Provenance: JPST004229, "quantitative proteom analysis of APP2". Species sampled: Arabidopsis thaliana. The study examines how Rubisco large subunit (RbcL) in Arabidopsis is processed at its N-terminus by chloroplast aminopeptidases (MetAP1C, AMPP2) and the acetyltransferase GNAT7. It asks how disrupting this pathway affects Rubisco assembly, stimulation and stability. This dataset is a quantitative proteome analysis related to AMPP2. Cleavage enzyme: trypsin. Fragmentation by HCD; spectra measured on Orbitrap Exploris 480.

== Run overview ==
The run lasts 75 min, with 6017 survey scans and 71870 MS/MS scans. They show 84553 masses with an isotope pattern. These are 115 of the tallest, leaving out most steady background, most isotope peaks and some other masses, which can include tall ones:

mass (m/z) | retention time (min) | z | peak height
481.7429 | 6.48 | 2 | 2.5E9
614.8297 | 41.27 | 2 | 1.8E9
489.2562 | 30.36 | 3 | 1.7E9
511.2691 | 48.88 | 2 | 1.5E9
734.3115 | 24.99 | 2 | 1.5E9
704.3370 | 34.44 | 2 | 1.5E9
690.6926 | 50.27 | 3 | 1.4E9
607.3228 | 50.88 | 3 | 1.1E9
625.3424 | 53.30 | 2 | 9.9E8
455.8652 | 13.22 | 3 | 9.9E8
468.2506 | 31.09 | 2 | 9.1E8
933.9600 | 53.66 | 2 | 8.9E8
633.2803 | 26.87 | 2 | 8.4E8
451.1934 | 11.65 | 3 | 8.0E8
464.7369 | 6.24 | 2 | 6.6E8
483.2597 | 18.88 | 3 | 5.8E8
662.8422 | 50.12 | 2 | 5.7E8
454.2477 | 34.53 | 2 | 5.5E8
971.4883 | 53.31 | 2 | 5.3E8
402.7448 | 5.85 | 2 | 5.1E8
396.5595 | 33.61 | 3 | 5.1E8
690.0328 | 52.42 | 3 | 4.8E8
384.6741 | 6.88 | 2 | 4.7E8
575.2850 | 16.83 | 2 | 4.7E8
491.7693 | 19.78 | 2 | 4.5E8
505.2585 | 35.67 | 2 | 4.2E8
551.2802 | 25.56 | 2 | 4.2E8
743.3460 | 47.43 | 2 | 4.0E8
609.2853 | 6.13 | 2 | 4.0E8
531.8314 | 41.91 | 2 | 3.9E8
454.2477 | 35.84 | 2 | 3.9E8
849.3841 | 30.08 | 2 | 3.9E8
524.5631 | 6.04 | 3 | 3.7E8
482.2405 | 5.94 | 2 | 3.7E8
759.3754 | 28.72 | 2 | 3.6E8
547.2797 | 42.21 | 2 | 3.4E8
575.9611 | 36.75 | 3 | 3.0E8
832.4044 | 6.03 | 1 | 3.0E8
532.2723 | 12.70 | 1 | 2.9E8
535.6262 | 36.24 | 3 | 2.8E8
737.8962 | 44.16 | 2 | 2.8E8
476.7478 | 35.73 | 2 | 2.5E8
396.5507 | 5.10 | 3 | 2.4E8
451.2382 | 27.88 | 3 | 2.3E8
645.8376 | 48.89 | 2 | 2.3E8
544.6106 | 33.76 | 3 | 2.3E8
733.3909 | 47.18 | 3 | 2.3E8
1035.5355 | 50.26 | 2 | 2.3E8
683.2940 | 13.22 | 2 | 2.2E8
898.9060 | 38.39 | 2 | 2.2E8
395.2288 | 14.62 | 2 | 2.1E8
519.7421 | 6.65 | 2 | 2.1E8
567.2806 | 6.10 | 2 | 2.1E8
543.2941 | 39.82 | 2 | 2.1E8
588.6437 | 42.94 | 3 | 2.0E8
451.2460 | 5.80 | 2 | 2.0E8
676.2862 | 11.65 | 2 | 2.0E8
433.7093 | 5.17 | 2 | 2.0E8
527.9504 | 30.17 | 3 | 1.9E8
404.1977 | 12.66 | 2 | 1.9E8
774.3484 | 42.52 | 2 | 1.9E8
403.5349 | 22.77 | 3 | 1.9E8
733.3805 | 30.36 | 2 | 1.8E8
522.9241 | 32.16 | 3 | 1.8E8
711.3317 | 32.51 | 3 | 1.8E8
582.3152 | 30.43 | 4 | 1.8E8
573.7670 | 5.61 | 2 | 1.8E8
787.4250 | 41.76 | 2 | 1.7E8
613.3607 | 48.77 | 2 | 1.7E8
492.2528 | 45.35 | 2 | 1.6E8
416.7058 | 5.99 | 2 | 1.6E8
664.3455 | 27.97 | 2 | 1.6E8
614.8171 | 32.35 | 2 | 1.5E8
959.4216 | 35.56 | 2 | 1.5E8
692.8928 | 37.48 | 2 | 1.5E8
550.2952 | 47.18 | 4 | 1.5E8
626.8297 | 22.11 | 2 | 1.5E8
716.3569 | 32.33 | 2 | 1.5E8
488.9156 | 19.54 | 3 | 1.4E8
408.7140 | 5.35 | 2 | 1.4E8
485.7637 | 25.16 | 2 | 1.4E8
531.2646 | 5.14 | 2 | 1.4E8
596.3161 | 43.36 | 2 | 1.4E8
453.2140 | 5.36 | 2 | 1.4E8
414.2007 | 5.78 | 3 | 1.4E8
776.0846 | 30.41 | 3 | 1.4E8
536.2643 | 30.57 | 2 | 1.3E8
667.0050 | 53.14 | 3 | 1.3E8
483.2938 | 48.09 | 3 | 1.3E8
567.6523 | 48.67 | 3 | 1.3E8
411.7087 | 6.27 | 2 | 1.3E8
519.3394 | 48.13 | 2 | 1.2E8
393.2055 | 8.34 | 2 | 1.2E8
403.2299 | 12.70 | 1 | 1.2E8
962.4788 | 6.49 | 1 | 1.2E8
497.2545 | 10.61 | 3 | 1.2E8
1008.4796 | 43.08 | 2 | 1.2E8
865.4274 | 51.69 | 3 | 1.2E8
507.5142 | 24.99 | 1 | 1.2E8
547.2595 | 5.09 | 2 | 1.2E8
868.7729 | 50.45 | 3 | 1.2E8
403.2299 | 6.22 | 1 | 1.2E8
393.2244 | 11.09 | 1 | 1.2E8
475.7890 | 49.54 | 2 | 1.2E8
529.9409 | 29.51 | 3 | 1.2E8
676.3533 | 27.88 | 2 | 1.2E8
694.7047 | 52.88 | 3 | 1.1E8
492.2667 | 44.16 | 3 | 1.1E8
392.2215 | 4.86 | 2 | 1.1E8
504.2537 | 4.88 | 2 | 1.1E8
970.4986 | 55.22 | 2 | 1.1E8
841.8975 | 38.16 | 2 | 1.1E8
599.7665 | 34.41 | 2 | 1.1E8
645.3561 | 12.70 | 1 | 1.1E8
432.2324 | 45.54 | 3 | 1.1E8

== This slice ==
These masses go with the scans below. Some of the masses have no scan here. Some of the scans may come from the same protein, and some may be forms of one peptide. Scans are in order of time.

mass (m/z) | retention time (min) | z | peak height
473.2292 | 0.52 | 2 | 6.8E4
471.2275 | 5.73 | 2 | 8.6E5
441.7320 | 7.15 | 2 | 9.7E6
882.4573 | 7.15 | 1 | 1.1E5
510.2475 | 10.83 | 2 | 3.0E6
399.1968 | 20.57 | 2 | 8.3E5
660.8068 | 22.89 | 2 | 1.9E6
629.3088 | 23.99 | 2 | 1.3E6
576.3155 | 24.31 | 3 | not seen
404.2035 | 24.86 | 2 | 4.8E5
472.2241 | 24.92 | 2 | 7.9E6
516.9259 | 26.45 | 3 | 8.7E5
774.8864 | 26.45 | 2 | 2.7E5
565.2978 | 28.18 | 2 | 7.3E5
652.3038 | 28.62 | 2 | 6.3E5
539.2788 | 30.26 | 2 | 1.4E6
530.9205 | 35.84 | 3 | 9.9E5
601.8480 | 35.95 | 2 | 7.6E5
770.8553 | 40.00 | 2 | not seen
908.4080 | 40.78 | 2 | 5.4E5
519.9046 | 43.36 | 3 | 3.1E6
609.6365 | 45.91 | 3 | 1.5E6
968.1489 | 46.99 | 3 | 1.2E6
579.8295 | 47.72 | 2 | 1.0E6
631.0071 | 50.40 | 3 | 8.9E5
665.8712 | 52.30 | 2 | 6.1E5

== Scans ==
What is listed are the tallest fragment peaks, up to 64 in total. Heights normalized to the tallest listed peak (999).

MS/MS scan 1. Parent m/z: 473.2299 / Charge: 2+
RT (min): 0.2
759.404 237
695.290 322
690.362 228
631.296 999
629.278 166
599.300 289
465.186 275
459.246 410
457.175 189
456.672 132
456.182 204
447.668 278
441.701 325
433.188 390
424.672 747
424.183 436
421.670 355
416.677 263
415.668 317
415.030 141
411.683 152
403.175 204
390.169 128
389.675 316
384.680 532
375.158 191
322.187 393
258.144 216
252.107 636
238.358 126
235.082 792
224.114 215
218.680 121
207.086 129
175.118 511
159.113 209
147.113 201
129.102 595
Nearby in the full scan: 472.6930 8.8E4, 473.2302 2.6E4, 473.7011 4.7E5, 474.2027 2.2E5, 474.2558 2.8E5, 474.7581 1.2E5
Ranked matches: unidentified

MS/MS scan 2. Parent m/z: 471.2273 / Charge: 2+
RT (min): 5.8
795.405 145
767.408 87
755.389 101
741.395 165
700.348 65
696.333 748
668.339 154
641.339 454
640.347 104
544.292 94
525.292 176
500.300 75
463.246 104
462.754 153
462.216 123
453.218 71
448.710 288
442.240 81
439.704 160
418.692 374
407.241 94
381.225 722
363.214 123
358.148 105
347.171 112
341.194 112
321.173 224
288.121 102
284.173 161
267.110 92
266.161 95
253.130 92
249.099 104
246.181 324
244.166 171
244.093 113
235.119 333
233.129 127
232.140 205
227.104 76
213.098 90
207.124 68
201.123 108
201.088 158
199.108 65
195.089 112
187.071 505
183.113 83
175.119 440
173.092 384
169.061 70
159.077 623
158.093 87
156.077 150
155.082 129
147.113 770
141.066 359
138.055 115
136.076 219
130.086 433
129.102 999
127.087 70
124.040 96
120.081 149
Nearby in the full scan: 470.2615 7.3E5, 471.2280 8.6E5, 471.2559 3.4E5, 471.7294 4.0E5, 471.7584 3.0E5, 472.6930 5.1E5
Ranked matches:
1. GENPYPHK (firm, 99%)
Protein: Lysine--tRNA ligase, cytoplasmic (At3g11710, Q9ZPI1)
Annotated peaks: 129.102 (y1-H2O+), 130.086 (y1-NH3+), 136.076 (imm. Y), 147.113 (y1+), 159.077 (a2+), 169.061 (b2-H2O+), 187.071 (b2+), 266.161 (y2-H2O+), 284.173 (y2+), 321.173 (y5++), 363.214 (y3-H2O+), 381.225 (y3+), 462.216 (precursor-H2O++), 544.292 (y4+), 641.339 (y5+), 755.389 (y6+)

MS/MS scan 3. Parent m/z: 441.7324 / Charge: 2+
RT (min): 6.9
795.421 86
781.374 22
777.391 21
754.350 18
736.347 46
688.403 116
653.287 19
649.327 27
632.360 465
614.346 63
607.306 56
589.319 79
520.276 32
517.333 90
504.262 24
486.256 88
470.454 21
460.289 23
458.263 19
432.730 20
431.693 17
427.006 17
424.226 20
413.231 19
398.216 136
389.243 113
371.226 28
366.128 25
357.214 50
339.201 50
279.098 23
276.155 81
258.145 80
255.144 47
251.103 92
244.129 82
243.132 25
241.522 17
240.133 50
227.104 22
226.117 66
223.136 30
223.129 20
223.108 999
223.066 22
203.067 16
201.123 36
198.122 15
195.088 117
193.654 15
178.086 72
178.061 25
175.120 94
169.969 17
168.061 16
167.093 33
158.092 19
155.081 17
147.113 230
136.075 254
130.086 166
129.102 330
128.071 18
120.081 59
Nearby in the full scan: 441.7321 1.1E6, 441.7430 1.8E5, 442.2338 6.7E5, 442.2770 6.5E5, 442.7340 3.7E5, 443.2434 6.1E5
Ranked matches:
1. SYDKLEK (firm, 99%)
Protein: Ribosome-recycling factor, chloroplastic (RRF, Q9M1X0)
Annotated peaks: 129.102 (y1-H2O+), 130.086 (y1-NH3+), 136.075 (imm. Y), 147.113 (y1+), 223.108 (a2+), 243.132 (LE internal), 244.129 (DK internal), 251.103 (b2+), 258.145 (y2-H2O+), 276.155 (y2+), 279.098 (YD internal), 357.214 (DKL internal), 366.128 (b3+), 371.226 (y3-H2O+), 389.243 (y3+), 398.216 (y6++), 432.730 (precursor-H2O++), 486.256 (DKLE internal), 517.333 (y4+), 520.276 (YDKL internal), 607.306 (b5+), 614.346 (y5-H2O+), 632.360 (y5+), 736.347 (b6+), 795.421 (y6+)

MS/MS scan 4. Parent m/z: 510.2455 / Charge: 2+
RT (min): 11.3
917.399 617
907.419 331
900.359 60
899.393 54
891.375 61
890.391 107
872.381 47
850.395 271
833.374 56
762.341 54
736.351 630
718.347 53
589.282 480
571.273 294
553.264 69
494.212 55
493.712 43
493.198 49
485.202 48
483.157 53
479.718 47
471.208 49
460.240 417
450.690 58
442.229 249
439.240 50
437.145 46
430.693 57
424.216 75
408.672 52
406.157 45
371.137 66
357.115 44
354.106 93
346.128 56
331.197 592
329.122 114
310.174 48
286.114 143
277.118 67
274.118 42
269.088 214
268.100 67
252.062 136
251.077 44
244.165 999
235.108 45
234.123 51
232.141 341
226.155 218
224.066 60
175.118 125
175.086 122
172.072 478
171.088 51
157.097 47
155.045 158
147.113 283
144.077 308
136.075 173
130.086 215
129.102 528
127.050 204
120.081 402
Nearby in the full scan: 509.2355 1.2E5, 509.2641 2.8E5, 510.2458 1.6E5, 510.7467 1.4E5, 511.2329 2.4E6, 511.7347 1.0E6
Ranked matches:
1. KDNSNESPK with an M+1 precursor (firm, 99%)
Protein: Alpha-glucan water dikinase 1, chloroplastic (GWD1, Q9SAC6)
Annotated peaks: 129.102 (y1-H2O+), 130.086 (y1-NH3+), 147.113 (y1+), 226.155 (y2-H2O+), 244.165 (y2+), 331.197 (y3+), 442.229 (y4-H2O+), 460.240 (y4+), 872.381 (b8+), 890.391 (y8+)

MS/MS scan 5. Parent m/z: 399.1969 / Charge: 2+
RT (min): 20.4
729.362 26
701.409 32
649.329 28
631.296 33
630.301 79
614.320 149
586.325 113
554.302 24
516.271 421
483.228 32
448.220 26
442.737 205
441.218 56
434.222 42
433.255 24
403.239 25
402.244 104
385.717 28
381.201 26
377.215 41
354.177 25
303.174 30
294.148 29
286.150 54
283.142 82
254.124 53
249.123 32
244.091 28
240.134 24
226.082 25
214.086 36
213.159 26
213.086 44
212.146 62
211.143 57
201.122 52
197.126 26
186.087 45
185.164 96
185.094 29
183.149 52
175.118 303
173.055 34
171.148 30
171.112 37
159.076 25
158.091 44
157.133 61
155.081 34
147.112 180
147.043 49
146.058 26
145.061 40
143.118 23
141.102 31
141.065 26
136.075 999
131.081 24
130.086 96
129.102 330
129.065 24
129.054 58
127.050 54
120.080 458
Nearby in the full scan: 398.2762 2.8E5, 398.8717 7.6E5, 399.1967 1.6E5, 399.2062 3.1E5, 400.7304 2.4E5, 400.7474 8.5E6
Ranked matches:
1. GDAIFM(ox)K (firm, 99%)
Protein: Flavone 3'-O-methyltransferase 1 (OMT1, Q9FK25)
Annotated peaks: 120.080 (imm. F), 129.102 (y1-H2O+), 130.086 (y1-NH3+), 145.061 (a2+), 147.112 (y1+), 173.055 (b2+), 226.082 (b3-H2O+), 244.091 (b3+), 294.148 (y2+), 377.215 (y3-CH4SO+), 441.218 (y3+), 554.302 (y4+)

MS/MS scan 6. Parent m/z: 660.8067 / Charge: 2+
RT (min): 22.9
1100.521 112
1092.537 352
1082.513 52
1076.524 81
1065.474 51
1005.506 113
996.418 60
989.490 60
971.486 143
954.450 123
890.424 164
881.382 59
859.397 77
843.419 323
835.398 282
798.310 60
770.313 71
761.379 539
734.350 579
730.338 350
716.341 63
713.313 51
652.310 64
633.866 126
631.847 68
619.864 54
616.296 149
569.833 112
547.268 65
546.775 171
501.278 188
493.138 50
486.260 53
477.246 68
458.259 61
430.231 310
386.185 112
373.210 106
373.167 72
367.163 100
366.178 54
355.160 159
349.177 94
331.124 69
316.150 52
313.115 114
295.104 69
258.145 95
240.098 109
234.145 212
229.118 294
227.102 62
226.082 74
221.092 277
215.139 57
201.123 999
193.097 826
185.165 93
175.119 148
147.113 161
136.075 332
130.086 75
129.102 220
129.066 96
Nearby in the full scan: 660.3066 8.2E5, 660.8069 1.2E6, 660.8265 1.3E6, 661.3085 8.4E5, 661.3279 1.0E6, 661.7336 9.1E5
Ranked matches:
1. GYEQLNDAGPEK (firm, 99%)
Protein: Alpha-glucan water dikinase 1, chloroplastic (GWD1, Q9SAC6)
Annotated peaks: 129.102 (y1-H2O+), 130.086 (y1-NH3+), 136.075 (imm. Y), 147.113 (y1+), 193.097 (a2+), 221.092 (b2+), 258.145 (y2-H2O+), 355.160 (AGPE internal), 373.210 (y3+), 430.231 (y4+), 477.246 (y9-H2O++), 616.296 (y6+), 713.313 (y7-NH3+), 730.338 (y7+), 843.419 (y8+), 954.450 (y9-NH3+), 971.486 (y9+), 1082.513 (y10-H2O+), 1100.521 (y10+)

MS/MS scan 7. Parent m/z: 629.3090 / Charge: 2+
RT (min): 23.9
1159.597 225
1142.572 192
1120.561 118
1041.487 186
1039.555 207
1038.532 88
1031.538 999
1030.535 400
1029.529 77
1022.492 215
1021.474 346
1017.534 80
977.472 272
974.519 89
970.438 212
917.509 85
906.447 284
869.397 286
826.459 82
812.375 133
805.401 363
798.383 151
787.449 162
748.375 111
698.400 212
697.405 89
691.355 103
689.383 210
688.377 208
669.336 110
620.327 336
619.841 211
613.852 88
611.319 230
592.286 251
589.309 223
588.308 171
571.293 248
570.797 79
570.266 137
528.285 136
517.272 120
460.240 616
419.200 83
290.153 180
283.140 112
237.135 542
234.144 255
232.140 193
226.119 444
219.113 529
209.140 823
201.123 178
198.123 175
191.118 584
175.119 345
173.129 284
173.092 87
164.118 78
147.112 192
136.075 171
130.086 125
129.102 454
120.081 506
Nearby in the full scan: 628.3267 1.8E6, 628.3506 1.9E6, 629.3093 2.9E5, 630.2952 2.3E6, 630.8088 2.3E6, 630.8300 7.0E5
Ranked matches:
1. HVADFVEPESK (firm, 99%)
Protein: Alpha-glucan water dikinase 1, chloroplastic (GWD1, Q9SAC6)
Annotated peaks: 120.081 (imm. F), 129.102 (y1-H2O+), 130.086 (y1-NH3+), 147.112 (y1+), 209.140 (a2+), 234.144 (y2+), 237.135 (b2+), 460.240 (y4+), 570.266 (b5+), 669.336 (b6+), 798.383 (b7+), 1021.474 (y9+), 1120.561 (y10+)

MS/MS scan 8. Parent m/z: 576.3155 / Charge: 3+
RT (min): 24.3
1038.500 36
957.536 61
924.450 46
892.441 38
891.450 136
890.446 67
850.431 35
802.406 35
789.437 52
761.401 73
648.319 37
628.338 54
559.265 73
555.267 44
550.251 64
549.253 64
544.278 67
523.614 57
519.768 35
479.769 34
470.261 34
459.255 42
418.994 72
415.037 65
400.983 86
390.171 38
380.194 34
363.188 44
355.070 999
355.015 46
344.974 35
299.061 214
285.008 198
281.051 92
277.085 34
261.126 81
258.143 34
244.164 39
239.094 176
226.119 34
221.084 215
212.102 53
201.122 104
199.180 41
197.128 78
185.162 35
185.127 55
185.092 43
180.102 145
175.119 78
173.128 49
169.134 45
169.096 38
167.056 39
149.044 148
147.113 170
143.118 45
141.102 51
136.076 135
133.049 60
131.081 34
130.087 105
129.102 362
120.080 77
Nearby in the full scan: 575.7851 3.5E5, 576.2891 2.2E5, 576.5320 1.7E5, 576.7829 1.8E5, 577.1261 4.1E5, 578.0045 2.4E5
Ranked matches:
1. LSTGLSPNPATTKPQSK (good, 90%)
Protein: MACPF domain-containing protein NSL1 (NSL1, Q9SGN6)
Annotated peaks: 129.102 (y1-H2O+), 130.087 (y1-NH3+), 147.113 (y1+), 173.128 (a2+), 201.122 (b2+), 459.255 (y4+), 470.261 (y9-H2O++), 628.338 (y12++), 789.437 (y7+), 850.431 (b9-NH3+), 957.536 (y9+)
Another precursor seems to contribute: LM(ox)ELVGESEK, charge 2, m/z 575.79; its peaks: 261.126 (b2+), 363.188 (y3+), 390.171 (b3+), 549.253 (y5+), 648.319 (y6+), 761.401 (y7+), 890.446 (y8+)

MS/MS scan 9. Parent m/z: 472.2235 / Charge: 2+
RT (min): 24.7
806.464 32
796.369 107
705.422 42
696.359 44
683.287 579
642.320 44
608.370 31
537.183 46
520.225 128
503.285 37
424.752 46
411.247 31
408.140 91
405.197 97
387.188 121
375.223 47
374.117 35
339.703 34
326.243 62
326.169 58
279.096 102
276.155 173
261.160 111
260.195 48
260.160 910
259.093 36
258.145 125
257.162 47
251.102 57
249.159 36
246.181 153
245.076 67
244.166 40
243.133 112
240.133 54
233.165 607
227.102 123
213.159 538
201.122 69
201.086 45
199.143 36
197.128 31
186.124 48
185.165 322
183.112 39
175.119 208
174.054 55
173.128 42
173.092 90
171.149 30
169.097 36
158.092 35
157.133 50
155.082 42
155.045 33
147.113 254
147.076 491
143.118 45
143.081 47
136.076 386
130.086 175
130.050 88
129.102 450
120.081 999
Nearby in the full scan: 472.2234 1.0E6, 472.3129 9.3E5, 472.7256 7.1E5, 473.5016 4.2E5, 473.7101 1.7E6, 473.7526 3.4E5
Ranked matches:
1. FIYDEEK (firm, 99%)
Protein: hypothetical protein (AT9943_LOCUS3095, A0A7G2DYR0)
Annotated peaks: 120.081 (imm. F), 129.102 (y1-H2O+), 130.086 (y1-NH3+), 136.076 (imm. Y), 147.113 (y1+), 233.165 (a2+), 245.076 (DE internal), 251.102 (YD-CO internal), 258.145 (y2-H2O+), 259.093 (EE internal), 261.160 (b2+), 276.155 (y2+), 279.096 (YD internal), 374.117 (DEE internal), 387.188 (y3-H2O+), 405.197 (y3+), 408.140 (YDE internal), 520.225 (y4+), 537.183 (YDEE internal), 683.287 (y5+), 796.369 (y6+)

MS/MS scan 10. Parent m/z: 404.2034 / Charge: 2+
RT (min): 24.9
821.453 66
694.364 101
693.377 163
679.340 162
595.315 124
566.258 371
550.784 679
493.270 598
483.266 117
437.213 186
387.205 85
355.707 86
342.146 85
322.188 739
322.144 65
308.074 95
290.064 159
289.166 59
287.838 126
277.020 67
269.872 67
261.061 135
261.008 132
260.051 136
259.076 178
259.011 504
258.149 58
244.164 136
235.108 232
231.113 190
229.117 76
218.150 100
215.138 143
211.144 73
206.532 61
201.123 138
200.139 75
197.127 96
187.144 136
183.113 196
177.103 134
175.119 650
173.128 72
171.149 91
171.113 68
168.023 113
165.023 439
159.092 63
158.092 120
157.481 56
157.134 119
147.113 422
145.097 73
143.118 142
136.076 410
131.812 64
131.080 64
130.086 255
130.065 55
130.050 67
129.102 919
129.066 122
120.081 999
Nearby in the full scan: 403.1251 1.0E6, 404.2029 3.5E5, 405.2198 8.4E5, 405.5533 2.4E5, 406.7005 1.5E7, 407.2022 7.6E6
Ranked matches:
1. GAIEDFR (fair, 80%)
Protein: Outer envelope protein 64, chloroplastic (OEP64, Q9LVH5), if the peptide is right
Annotated peaks: 120.081 (imm. F), 129.066 (b2+), 158.092 (y1-NH3+), 175.119 (y1+), 322.188 (y2+), 437.213 (y3+), 566.258 (y4+), 679.340 (y5+)

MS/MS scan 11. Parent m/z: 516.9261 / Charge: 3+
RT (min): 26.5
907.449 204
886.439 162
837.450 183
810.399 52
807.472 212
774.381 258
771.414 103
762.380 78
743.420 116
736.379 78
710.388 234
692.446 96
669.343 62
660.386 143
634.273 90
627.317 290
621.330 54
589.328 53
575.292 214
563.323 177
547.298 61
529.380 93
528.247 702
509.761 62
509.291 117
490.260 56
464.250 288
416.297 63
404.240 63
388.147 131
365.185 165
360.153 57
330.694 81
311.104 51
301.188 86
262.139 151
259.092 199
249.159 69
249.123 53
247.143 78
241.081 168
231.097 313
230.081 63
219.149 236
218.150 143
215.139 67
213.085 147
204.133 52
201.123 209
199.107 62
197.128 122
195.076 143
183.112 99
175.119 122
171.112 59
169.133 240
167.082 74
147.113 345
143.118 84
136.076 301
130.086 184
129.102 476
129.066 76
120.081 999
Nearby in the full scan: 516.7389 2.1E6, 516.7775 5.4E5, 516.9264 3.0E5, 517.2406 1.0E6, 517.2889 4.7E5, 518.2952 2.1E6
Ranked matches:
1. NPEAYVLKDQESR (good, 90%)
Protein: Lysine--tRNA ligase, cytoplasmic (At3g11710, Q9ZPI1)
Annotated peaks: 136.076 (imm. Y), 175.119 (y1+), 195.076 (b2-NH3+), 634.273 (y5+), 669.343 (y11++), 762.380 (y6+)

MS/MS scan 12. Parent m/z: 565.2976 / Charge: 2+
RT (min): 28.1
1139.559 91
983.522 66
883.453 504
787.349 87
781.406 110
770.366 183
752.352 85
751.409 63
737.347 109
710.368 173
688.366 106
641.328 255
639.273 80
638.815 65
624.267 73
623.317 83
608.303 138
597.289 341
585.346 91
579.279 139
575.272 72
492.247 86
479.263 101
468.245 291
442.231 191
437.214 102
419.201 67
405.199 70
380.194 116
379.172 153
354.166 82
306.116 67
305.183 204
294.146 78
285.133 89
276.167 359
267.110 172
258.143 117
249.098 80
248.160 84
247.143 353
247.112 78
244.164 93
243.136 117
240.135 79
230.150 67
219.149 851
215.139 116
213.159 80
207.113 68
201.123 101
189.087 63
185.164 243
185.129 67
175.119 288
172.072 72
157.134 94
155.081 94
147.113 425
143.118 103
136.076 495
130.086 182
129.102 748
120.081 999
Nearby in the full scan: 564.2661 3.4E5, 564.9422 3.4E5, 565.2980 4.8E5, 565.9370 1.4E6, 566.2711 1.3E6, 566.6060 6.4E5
Ranked matches:
1. FVLEHVEEK (firm, 99%)
Protein: Alpha-glucan water dikinase 1, chloroplastic (GWD1, Q9SAC6)
Annotated peaks: 120.081 (imm. F), 129.102 (y1-H2O+), 130.086 (y1-NH3+), 147.113 (y1+), 219.149 (a2+), 247.143 (b2+), 258.143 (y2-H2O+), 380.194 (LEH internal), 405.199 (y3+), 442.231 (y7++), 479.263 (VLEH internal), 492.247 (b8++), 623.317 (y5-H2O+), 641.328 (y5+), 752.352 (y6-H2O+), 770.366 (y6+), 883.453 (y7+)

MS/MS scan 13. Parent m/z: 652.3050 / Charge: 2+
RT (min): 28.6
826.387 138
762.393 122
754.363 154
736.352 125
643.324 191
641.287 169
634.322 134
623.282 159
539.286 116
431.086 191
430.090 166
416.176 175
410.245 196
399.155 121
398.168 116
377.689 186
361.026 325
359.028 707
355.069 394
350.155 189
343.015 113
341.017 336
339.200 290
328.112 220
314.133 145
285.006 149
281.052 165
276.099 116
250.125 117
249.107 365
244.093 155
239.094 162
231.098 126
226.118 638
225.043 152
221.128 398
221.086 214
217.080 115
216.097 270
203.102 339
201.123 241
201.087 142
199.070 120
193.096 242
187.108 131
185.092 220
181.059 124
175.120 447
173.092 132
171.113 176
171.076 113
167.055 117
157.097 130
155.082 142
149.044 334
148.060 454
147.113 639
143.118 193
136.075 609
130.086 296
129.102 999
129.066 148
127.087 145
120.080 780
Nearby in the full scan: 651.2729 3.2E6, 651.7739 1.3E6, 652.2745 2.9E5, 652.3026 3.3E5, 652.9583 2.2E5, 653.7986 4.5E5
Ranked matches:
1. QSEAPQLAETTE (firm, 99%)
Protein: hypothetical protein (AT9943_LOCUS22086, A0A5S9YDZ0)
Annotated peaks: 148.060 (y1+), 199.070 (b2-NH3+), 216.097 (b2+), 231.098 (y2-H2O+), 249.107 (y2+), 328.112 (b3-NH3+), 350.155 (y3+), 398.168 (b4-H2O+), 416.176 (b4+), 623.282 (b6-H2O+), 641.287 (b6+), 754.363 (b7+)

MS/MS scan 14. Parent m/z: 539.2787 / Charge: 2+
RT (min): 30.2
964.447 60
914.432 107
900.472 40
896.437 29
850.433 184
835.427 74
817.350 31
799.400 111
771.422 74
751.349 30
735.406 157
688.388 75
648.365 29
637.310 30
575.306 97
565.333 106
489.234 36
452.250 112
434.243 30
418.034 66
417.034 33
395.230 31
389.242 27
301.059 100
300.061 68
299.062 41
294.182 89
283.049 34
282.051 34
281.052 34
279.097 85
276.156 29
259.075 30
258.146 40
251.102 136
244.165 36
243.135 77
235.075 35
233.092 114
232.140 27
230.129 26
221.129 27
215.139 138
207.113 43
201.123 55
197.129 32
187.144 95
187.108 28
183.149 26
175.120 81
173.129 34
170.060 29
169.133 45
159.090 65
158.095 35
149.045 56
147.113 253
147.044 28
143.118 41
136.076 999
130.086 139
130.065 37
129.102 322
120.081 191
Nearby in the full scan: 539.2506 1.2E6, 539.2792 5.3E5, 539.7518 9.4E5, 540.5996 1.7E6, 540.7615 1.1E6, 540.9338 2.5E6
Ranked matches:
1. IEM(ox)IGELEK (firm, 99%)
Protein: Lysine--tRNA ligase, cytoplasmic (At3g11710, Q9ZPI1)
Annotated peaks: 129.102 (y1-H2O+), 130.086 (y1-NH3+), 147.113 (y1+), 215.139 (a2+), 243.135 (b2+), 258.146 (y2-H2O+), 276.156 (y2+), 389.242 (y3+), 575.306 (y5+), 688.388 (y6+), 771.422 (y7-CH4SO+), 835.427 (y7+), 900.472 (y8-CH4SO+)
Another precursor seems to contribute: YDSM(ox)LGTFK, charge 2, m/z 539.25; its peaks: 279.097 (b2+), 294.182 (y2+), 395.230 (y3+), 452.250 (y4+), 565.333 (y5+), 799.400 (y7+), 914.432 (y8+)

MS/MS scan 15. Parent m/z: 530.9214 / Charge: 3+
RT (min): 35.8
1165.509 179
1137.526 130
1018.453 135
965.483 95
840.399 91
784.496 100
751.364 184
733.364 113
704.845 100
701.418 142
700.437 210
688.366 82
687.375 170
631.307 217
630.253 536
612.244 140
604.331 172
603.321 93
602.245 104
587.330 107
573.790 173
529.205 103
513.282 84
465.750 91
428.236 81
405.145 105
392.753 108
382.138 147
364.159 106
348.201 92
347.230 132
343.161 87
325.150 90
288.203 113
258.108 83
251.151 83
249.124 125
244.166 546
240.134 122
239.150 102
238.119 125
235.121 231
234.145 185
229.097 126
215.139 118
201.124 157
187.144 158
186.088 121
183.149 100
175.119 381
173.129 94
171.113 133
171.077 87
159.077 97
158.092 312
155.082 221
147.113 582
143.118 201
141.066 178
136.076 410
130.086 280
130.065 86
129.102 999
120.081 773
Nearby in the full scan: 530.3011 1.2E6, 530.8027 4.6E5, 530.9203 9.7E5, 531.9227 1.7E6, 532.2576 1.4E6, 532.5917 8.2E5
Ranked matches:
1. DEHFTPLM(ox)EQISK (firm, 99%)
Protein: Transmembrane emp24 domain-containing protein p24beta2 (At3g07680, Q9S7M9)
Annotated peaks: 120.081 (imm. F), 129.102 (y1-H2O+), 130.086 (y1-NH3+), 147.113 (y1+), 234.145 (y2+), 347.230 (y3+), 364.159 (b6++), 382.138 (b3+), 405.145 (M(ox)EQ internal), 529.205 (b4+), 604.331 (y5+), 612.244 (b5-H2O+), 630.253 (b5+), 733.364 (y6-H2O+), 751.364 (y6+), 840.399 (b7+)

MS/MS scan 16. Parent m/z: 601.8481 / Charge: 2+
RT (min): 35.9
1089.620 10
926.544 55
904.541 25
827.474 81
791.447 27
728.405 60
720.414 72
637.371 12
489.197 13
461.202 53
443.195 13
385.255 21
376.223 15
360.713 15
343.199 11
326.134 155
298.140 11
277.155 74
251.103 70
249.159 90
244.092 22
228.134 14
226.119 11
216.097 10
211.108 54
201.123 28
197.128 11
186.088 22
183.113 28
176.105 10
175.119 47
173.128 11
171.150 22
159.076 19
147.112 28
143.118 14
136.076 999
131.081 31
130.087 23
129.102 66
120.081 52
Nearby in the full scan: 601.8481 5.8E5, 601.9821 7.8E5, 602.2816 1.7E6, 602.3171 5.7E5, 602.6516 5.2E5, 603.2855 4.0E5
Ranked matches:
1. LYVVQTRPQV (firm, 99%)
Protein: Alpha-glucan water dikinase 1, chloroplastic (GWD1, Q9SAC6)
Annotated peaks: 136.076 (imm. Y), 226.119 (PQ internal), 228.134 (y2-H2O+), 249.159 (a2+), 277.155 (b2+), 343.199 (y3+), 376.223 (b3+), 728.405 (y6+), 827.474 (y7+), 926.544 (y8+)
Another precursor seems to contribute: SAQDIANAELAPTHPIR, charge 3, m/z 601.98; its peaks: 159.076 (b2+), 175.119 (y1+), 385.255 (y3+), 720.414 (y6+), 791.447 (y7+), 904.541 (y8+)

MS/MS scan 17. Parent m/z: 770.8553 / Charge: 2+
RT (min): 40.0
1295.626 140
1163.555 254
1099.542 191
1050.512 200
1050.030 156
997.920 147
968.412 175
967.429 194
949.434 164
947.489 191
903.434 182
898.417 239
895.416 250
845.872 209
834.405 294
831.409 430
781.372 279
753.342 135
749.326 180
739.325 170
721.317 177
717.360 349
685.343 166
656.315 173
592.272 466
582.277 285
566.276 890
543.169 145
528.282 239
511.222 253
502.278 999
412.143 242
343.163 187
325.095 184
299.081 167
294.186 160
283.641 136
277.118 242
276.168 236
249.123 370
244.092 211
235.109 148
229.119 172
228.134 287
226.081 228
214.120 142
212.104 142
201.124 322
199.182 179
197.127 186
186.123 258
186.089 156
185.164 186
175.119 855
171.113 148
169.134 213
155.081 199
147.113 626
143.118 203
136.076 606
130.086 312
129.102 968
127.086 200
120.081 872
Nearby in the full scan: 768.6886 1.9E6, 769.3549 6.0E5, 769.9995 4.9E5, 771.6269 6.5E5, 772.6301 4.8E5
Ranked matches:
1. EFTPVDIM(ox)PGGSM(ox)K (good, 90%)
Protein: DNA damage-repair/toleration protein DRT102 (DRT102, Q05212)
Annotated peaks: 120.081 (imm. F), 129.102 (y1-H2O+), 130.086 (y1-NH3+), 147.113 (y1+), 212.104 (PGG internal), 249.123 (a2+), 277.118 (b2+), 528.282 (y6-CH4SO+), 582.277 (y11++), 592.272 (y6+), 739.325 (y7+), 949.434 (b8+), 967.429 (y9+), 1099.542 (y11-CH4SO+), 1163.555 (y11+)

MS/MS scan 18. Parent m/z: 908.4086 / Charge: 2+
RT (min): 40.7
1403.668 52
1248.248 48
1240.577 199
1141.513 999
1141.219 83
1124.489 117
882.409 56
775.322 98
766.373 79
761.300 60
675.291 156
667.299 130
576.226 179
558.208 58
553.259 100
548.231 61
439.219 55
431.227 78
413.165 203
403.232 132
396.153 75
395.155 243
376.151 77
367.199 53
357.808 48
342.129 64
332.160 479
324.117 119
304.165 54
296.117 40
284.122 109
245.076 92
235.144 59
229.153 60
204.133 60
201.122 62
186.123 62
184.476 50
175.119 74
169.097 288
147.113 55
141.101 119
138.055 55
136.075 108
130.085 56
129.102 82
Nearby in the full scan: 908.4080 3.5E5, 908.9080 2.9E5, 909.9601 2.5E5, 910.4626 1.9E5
Ranked matches:
1. EDPAYVPYDVNGEYGK (firm, 99%)
Protein: Nudix hydrolase 3 (NUDT3, Q8L831)
Annotated peaks: 129.102 (y1-H2O+), 130.085 (y1-NH3+), 136.075 (imm. Y), 141.101 (PA-CO internal), 147.113 (y1+), 169.097 (PA internal), 186.123 (y2-H2O+), 204.133 (y2+), 245.076 (b2+), 284.122 (DPA internal), 324.117 (b3-H2O+), 332.160 (PAY internal), 342.129 (b3+), 367.199 (y3+), 376.151 (PYD internal), 395.155 (b4-H2O+), 413.165 (b4+), 431.227 (PAYV internal), 548.231 (a5+), 553.259 (y5+), 576.226 (b5+), 667.299 (y6+), 675.291 (b6+), 766.373 (y7+), 1124.489 (y10-NH3+), 1141.513 (y10+), 1240.577 (y11+), 1403.668 (y12+)

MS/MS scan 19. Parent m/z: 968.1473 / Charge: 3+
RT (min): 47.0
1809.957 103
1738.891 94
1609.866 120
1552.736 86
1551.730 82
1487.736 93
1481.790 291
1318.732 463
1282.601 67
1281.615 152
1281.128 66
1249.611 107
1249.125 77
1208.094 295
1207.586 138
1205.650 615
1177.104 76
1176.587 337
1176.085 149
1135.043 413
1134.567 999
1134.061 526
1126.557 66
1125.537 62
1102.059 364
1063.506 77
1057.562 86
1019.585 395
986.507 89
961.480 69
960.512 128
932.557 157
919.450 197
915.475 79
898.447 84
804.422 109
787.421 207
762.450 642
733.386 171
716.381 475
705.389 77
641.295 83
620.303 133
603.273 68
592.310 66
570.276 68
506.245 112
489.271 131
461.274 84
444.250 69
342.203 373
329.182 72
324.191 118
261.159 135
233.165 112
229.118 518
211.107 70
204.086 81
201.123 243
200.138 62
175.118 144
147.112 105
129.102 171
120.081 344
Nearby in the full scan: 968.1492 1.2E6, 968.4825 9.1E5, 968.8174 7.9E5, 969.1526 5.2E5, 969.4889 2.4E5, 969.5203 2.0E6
Ranked matches:
1. EVLFFPAM(ox)RPPQEESAAAQAPLTEEK (firm, 99%)
Protein: Lysine--tRNA ligase, cytoplasmic (At3g11710, Q9ZPI1)
Annotated peaks: 120.081 (imm. F), 129.102 (y1-H2O+), 147.112 (y1+), 201.123 (a2+), 211.107 (b2-H2O+), 229.118 (b2+), 324.191 (b3-H2O+), 342.203 (b3+), 461.274 (a4+), 489.271 (b4+), 506.245 (y4+), 570.276 (PLTEE internal), 716.381 (y6+), 733.386 (b6+), 787.421 (y7+), 804.422 (b7+), 898.447 (y17++), 915.475 (y8+), 986.507 (y9+), 1057.562 (y10+), 1102.059 (y21-CH4SO++), 1125.537 (y21-NH3++), 1134.061 (y21++), 1134.567 (y21++ isotope), 1207.586 (y22++), 1208.094 (y22++ isotope), 1249.125 (y23-CH4SO++), 1249.611 (b23++), 1281.128 (y23++)

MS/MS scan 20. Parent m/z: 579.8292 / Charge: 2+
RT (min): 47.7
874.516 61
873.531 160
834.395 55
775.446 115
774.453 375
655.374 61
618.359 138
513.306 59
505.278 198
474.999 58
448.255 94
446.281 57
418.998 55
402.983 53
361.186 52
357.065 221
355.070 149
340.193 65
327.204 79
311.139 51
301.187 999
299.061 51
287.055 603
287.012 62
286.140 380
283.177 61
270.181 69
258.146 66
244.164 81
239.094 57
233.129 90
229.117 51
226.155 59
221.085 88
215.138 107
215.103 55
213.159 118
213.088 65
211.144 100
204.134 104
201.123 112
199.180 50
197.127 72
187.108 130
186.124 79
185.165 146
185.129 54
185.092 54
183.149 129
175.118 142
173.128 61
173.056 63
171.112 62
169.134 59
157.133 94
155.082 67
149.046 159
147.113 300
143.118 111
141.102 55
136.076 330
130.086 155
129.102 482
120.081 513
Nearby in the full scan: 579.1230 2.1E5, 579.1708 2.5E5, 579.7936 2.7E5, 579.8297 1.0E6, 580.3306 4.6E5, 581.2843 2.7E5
Ranked matches:
1. GDIVGVIGFPGK (firm, 99%)
Protein: Lysine--tRNA ligase, cytoplasmic (At3g11710, Q9ZPI1)
Annotated peaks: 120.081 (imm. F), 129.102 (y1-H2O+), 130.086 (y1-NH3+), 143.118 (IG-CO internal), 147.113 (y1+), 155.082 (PG internal), 171.112 (IG internal), 173.056 (b2+), 185.165 (IV-CO internal), 186.124 (y2-H2O+), 187.108 (y2-NH3+), 201.123 (DI-CO internal), 204.134 (y2+), 213.159 (IV internal), 229.117 (DI internal), 258.146 (a3+), 270.181 (IVG internal), 283.177 (y3-H2O+), 286.140 (b3+), 301.187 (y3+), 327.204 (GVIG internal), 448.255 (y4+), 505.278 (y5+), 618.359 (y6+), 774.453 (y8+)

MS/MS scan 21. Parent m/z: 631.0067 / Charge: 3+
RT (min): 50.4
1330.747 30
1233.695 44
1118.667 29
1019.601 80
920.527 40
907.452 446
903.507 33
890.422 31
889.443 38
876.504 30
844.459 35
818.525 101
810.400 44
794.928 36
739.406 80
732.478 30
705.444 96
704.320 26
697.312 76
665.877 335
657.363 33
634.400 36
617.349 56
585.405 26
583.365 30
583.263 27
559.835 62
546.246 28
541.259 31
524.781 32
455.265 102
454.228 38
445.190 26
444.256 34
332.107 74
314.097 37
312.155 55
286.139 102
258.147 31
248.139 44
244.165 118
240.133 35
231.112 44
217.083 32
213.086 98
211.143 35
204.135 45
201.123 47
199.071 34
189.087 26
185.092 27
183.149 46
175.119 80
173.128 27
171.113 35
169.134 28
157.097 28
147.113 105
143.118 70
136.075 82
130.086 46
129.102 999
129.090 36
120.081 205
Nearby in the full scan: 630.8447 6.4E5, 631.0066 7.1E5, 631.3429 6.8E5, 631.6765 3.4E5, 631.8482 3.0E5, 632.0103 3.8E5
Ranked matches:
1. DGIQFPDVVH(ox)ALKPNPK (fair, 70%)
Protein: Catalase-3 (CAT3, Q42547), if the peptide is right
Annotated peaks: 120.081 (imm. F), 129.102 (y1-H2O+), 130.086 (y1-NH3+), 147.113 (y1+), 244.165 (y2+), 258.147 (a3+), 286.139 (b3+), 312.155 (PDV internal), 455.265 (y4+), 559.835 (y10++), 583.365 (y5+), 617.349 (y11++), 657.363 (y12-NH3++), 665.877 (y12++), 739.406 (y13++), 794.928 (y14-NH3++), 903.507 (y8-NH3+), 920.527 (y8+), 1019.601 (y9+), 1118.667 (y10+), 1233.695 (y11+), 1330.747 (y12+)

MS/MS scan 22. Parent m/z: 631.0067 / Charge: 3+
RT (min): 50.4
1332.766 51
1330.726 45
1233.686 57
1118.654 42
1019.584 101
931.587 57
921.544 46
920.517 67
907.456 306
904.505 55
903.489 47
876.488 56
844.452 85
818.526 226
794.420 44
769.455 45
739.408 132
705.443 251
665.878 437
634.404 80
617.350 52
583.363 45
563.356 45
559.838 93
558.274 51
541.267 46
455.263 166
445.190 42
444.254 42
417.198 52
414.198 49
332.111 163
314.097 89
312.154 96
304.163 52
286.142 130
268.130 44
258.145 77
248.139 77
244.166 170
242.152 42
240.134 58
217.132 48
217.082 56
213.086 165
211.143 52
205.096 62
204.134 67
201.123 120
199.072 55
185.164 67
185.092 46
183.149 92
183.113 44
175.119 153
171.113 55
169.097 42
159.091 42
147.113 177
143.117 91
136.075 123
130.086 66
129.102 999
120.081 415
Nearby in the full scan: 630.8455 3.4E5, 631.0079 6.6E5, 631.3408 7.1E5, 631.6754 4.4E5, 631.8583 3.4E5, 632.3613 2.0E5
Ranked matches:
1. DGIQFPDVVH(ox)ALKPNPK (fair, 70%)
Protein: Catalase-3 (CAT3, Q42547), if the peptide is right
Annotated peaks: 120.081 (imm. F), 129.102 (y1-H2O+), 130.086 (y1-NH3+), 147.113 (y1+), 244.166 (y2+), 258.145 (a3+), 268.130 (b3-H2O+), 286.142 (b3+), 312.154 (PDV internal), 414.198 (b4+), 455.263 (y4+), 559.838 (y10++), 583.363 (y5+), 617.350 (y11++), 665.878 (y12++), 739.408 (y13++), 794.420 (y14-H2O++), 903.489 (y8-NH3+), 920.517 (y8+), 1019.584 (y9+), 1118.654 (y10+), 1233.686 (y11+), 1330.726 (y12+)

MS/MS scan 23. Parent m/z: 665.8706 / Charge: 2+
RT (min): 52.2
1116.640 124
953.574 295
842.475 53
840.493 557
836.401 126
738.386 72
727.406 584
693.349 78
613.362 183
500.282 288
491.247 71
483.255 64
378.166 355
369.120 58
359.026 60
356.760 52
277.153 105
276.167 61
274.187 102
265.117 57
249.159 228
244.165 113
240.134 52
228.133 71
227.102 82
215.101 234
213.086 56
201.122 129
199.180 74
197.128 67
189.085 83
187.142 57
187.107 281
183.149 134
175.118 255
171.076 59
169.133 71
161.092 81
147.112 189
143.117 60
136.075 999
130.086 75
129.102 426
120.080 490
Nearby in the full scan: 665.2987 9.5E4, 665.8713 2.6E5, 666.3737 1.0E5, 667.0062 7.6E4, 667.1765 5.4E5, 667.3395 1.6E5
Ranked matches:
1. DVYLLNLPEVR (firm, 99%)
Protein: At1g50450/F11F12_20 (At1g50450, Q94BZ0)
Annotated peaks: 136.075 (imm. Y), 175.118 (y1+), 187.107 (a2+), 215.101 (b2+), 227.102 (PE internal), 228.133 (LN internal), 249.159 (YL-CO internal), 274.187 (y2+), 277.153 (YL internal), 378.166 (b3+), 483.255 (y4-NH3+), 491.247 (b4+), 500.282 (y4+), 613.362 (y5+), 727.406 (y6+), 840.493 (y7+), 953.574 (y8+), 1116.640 (y9+)

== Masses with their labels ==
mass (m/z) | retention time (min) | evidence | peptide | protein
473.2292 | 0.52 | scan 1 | unknown | -
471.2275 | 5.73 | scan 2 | GENPYPHK | At3g11710
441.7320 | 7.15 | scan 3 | SYDKLEK | RRF
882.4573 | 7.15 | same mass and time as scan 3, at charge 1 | SYDKLEK | RRF
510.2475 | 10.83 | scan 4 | KDNSNESPK with an M+1 precursor | GWD1
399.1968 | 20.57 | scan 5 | GDAIFM(ox)K | OMT1
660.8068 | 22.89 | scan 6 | GYEQLNDAGPEK | GWD1
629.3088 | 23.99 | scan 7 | HVADFVEPESK | GWD1
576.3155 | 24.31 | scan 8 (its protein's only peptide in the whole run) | LSTGLSPNPATTKPQSK | NSL1 (rests on one peptide)
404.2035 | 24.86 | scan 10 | GAIEDFR (uncertain) | OEP64, if the peptide is right
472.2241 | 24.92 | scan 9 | FIYDEEK | hypothetical protein (A0A7G2DYR0)
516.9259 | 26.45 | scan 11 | NPEAYVLKDQESR | At3g11710
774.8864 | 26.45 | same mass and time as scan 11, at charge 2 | NPEAYVLKDQESR | At3g11710
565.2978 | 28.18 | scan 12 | FVLEHVEEK | GWD1
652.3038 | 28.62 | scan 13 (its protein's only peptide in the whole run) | QSEAPQLAETTE | hypothetical protein (A0A5S9YDZ0) (rests on one peptide)
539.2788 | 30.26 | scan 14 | IEM(ox)IGELEK | At3g11710
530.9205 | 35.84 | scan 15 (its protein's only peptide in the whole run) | DEHFTPLM(ox)EQISK | At3g07680 (rests on one peptide)
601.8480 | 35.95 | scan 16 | LYVVQTRPQV | GWD1
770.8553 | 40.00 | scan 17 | EFTPVDIM(ox)PGGSM(ox)K | DRT102
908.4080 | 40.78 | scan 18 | EDPAYVPYDVNGEYGK | NUDT3
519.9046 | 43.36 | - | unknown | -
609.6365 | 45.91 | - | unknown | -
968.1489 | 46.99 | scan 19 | EVLFFPAM(ox)RPPQEESAAAQAPLTEEK | At3g11710
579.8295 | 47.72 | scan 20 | GDIVGVIGFPGK | At3g11710
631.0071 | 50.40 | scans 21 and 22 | DGIQFPDVVH(ox)ALKPNPK (uncertain) | CAT3, if the peptide is right
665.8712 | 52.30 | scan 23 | DVYLLNLPEVR | At1g50450/F11F12_20 (Q94BZ0)

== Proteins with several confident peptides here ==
- Scans 2, 11, 14, 19 and 20: 5 peptides of Lysine--tRNA ligase, cytoplasmic (At3g11710, Q9ZPI1). These scans cover residues 105-112, 194-205, 250-262, 430-438 and 600-625 of its 626 residues.
- Scans 4, 6, 7, 12 and 16: 5 peptides of Alpha-glucan water dikinase 1, chloroplastic (GWD1, Q9SAC6). These scans cover residues 268-276, 320-330, 753-761, 809-820 and 1390-1399 of its 1399 residues.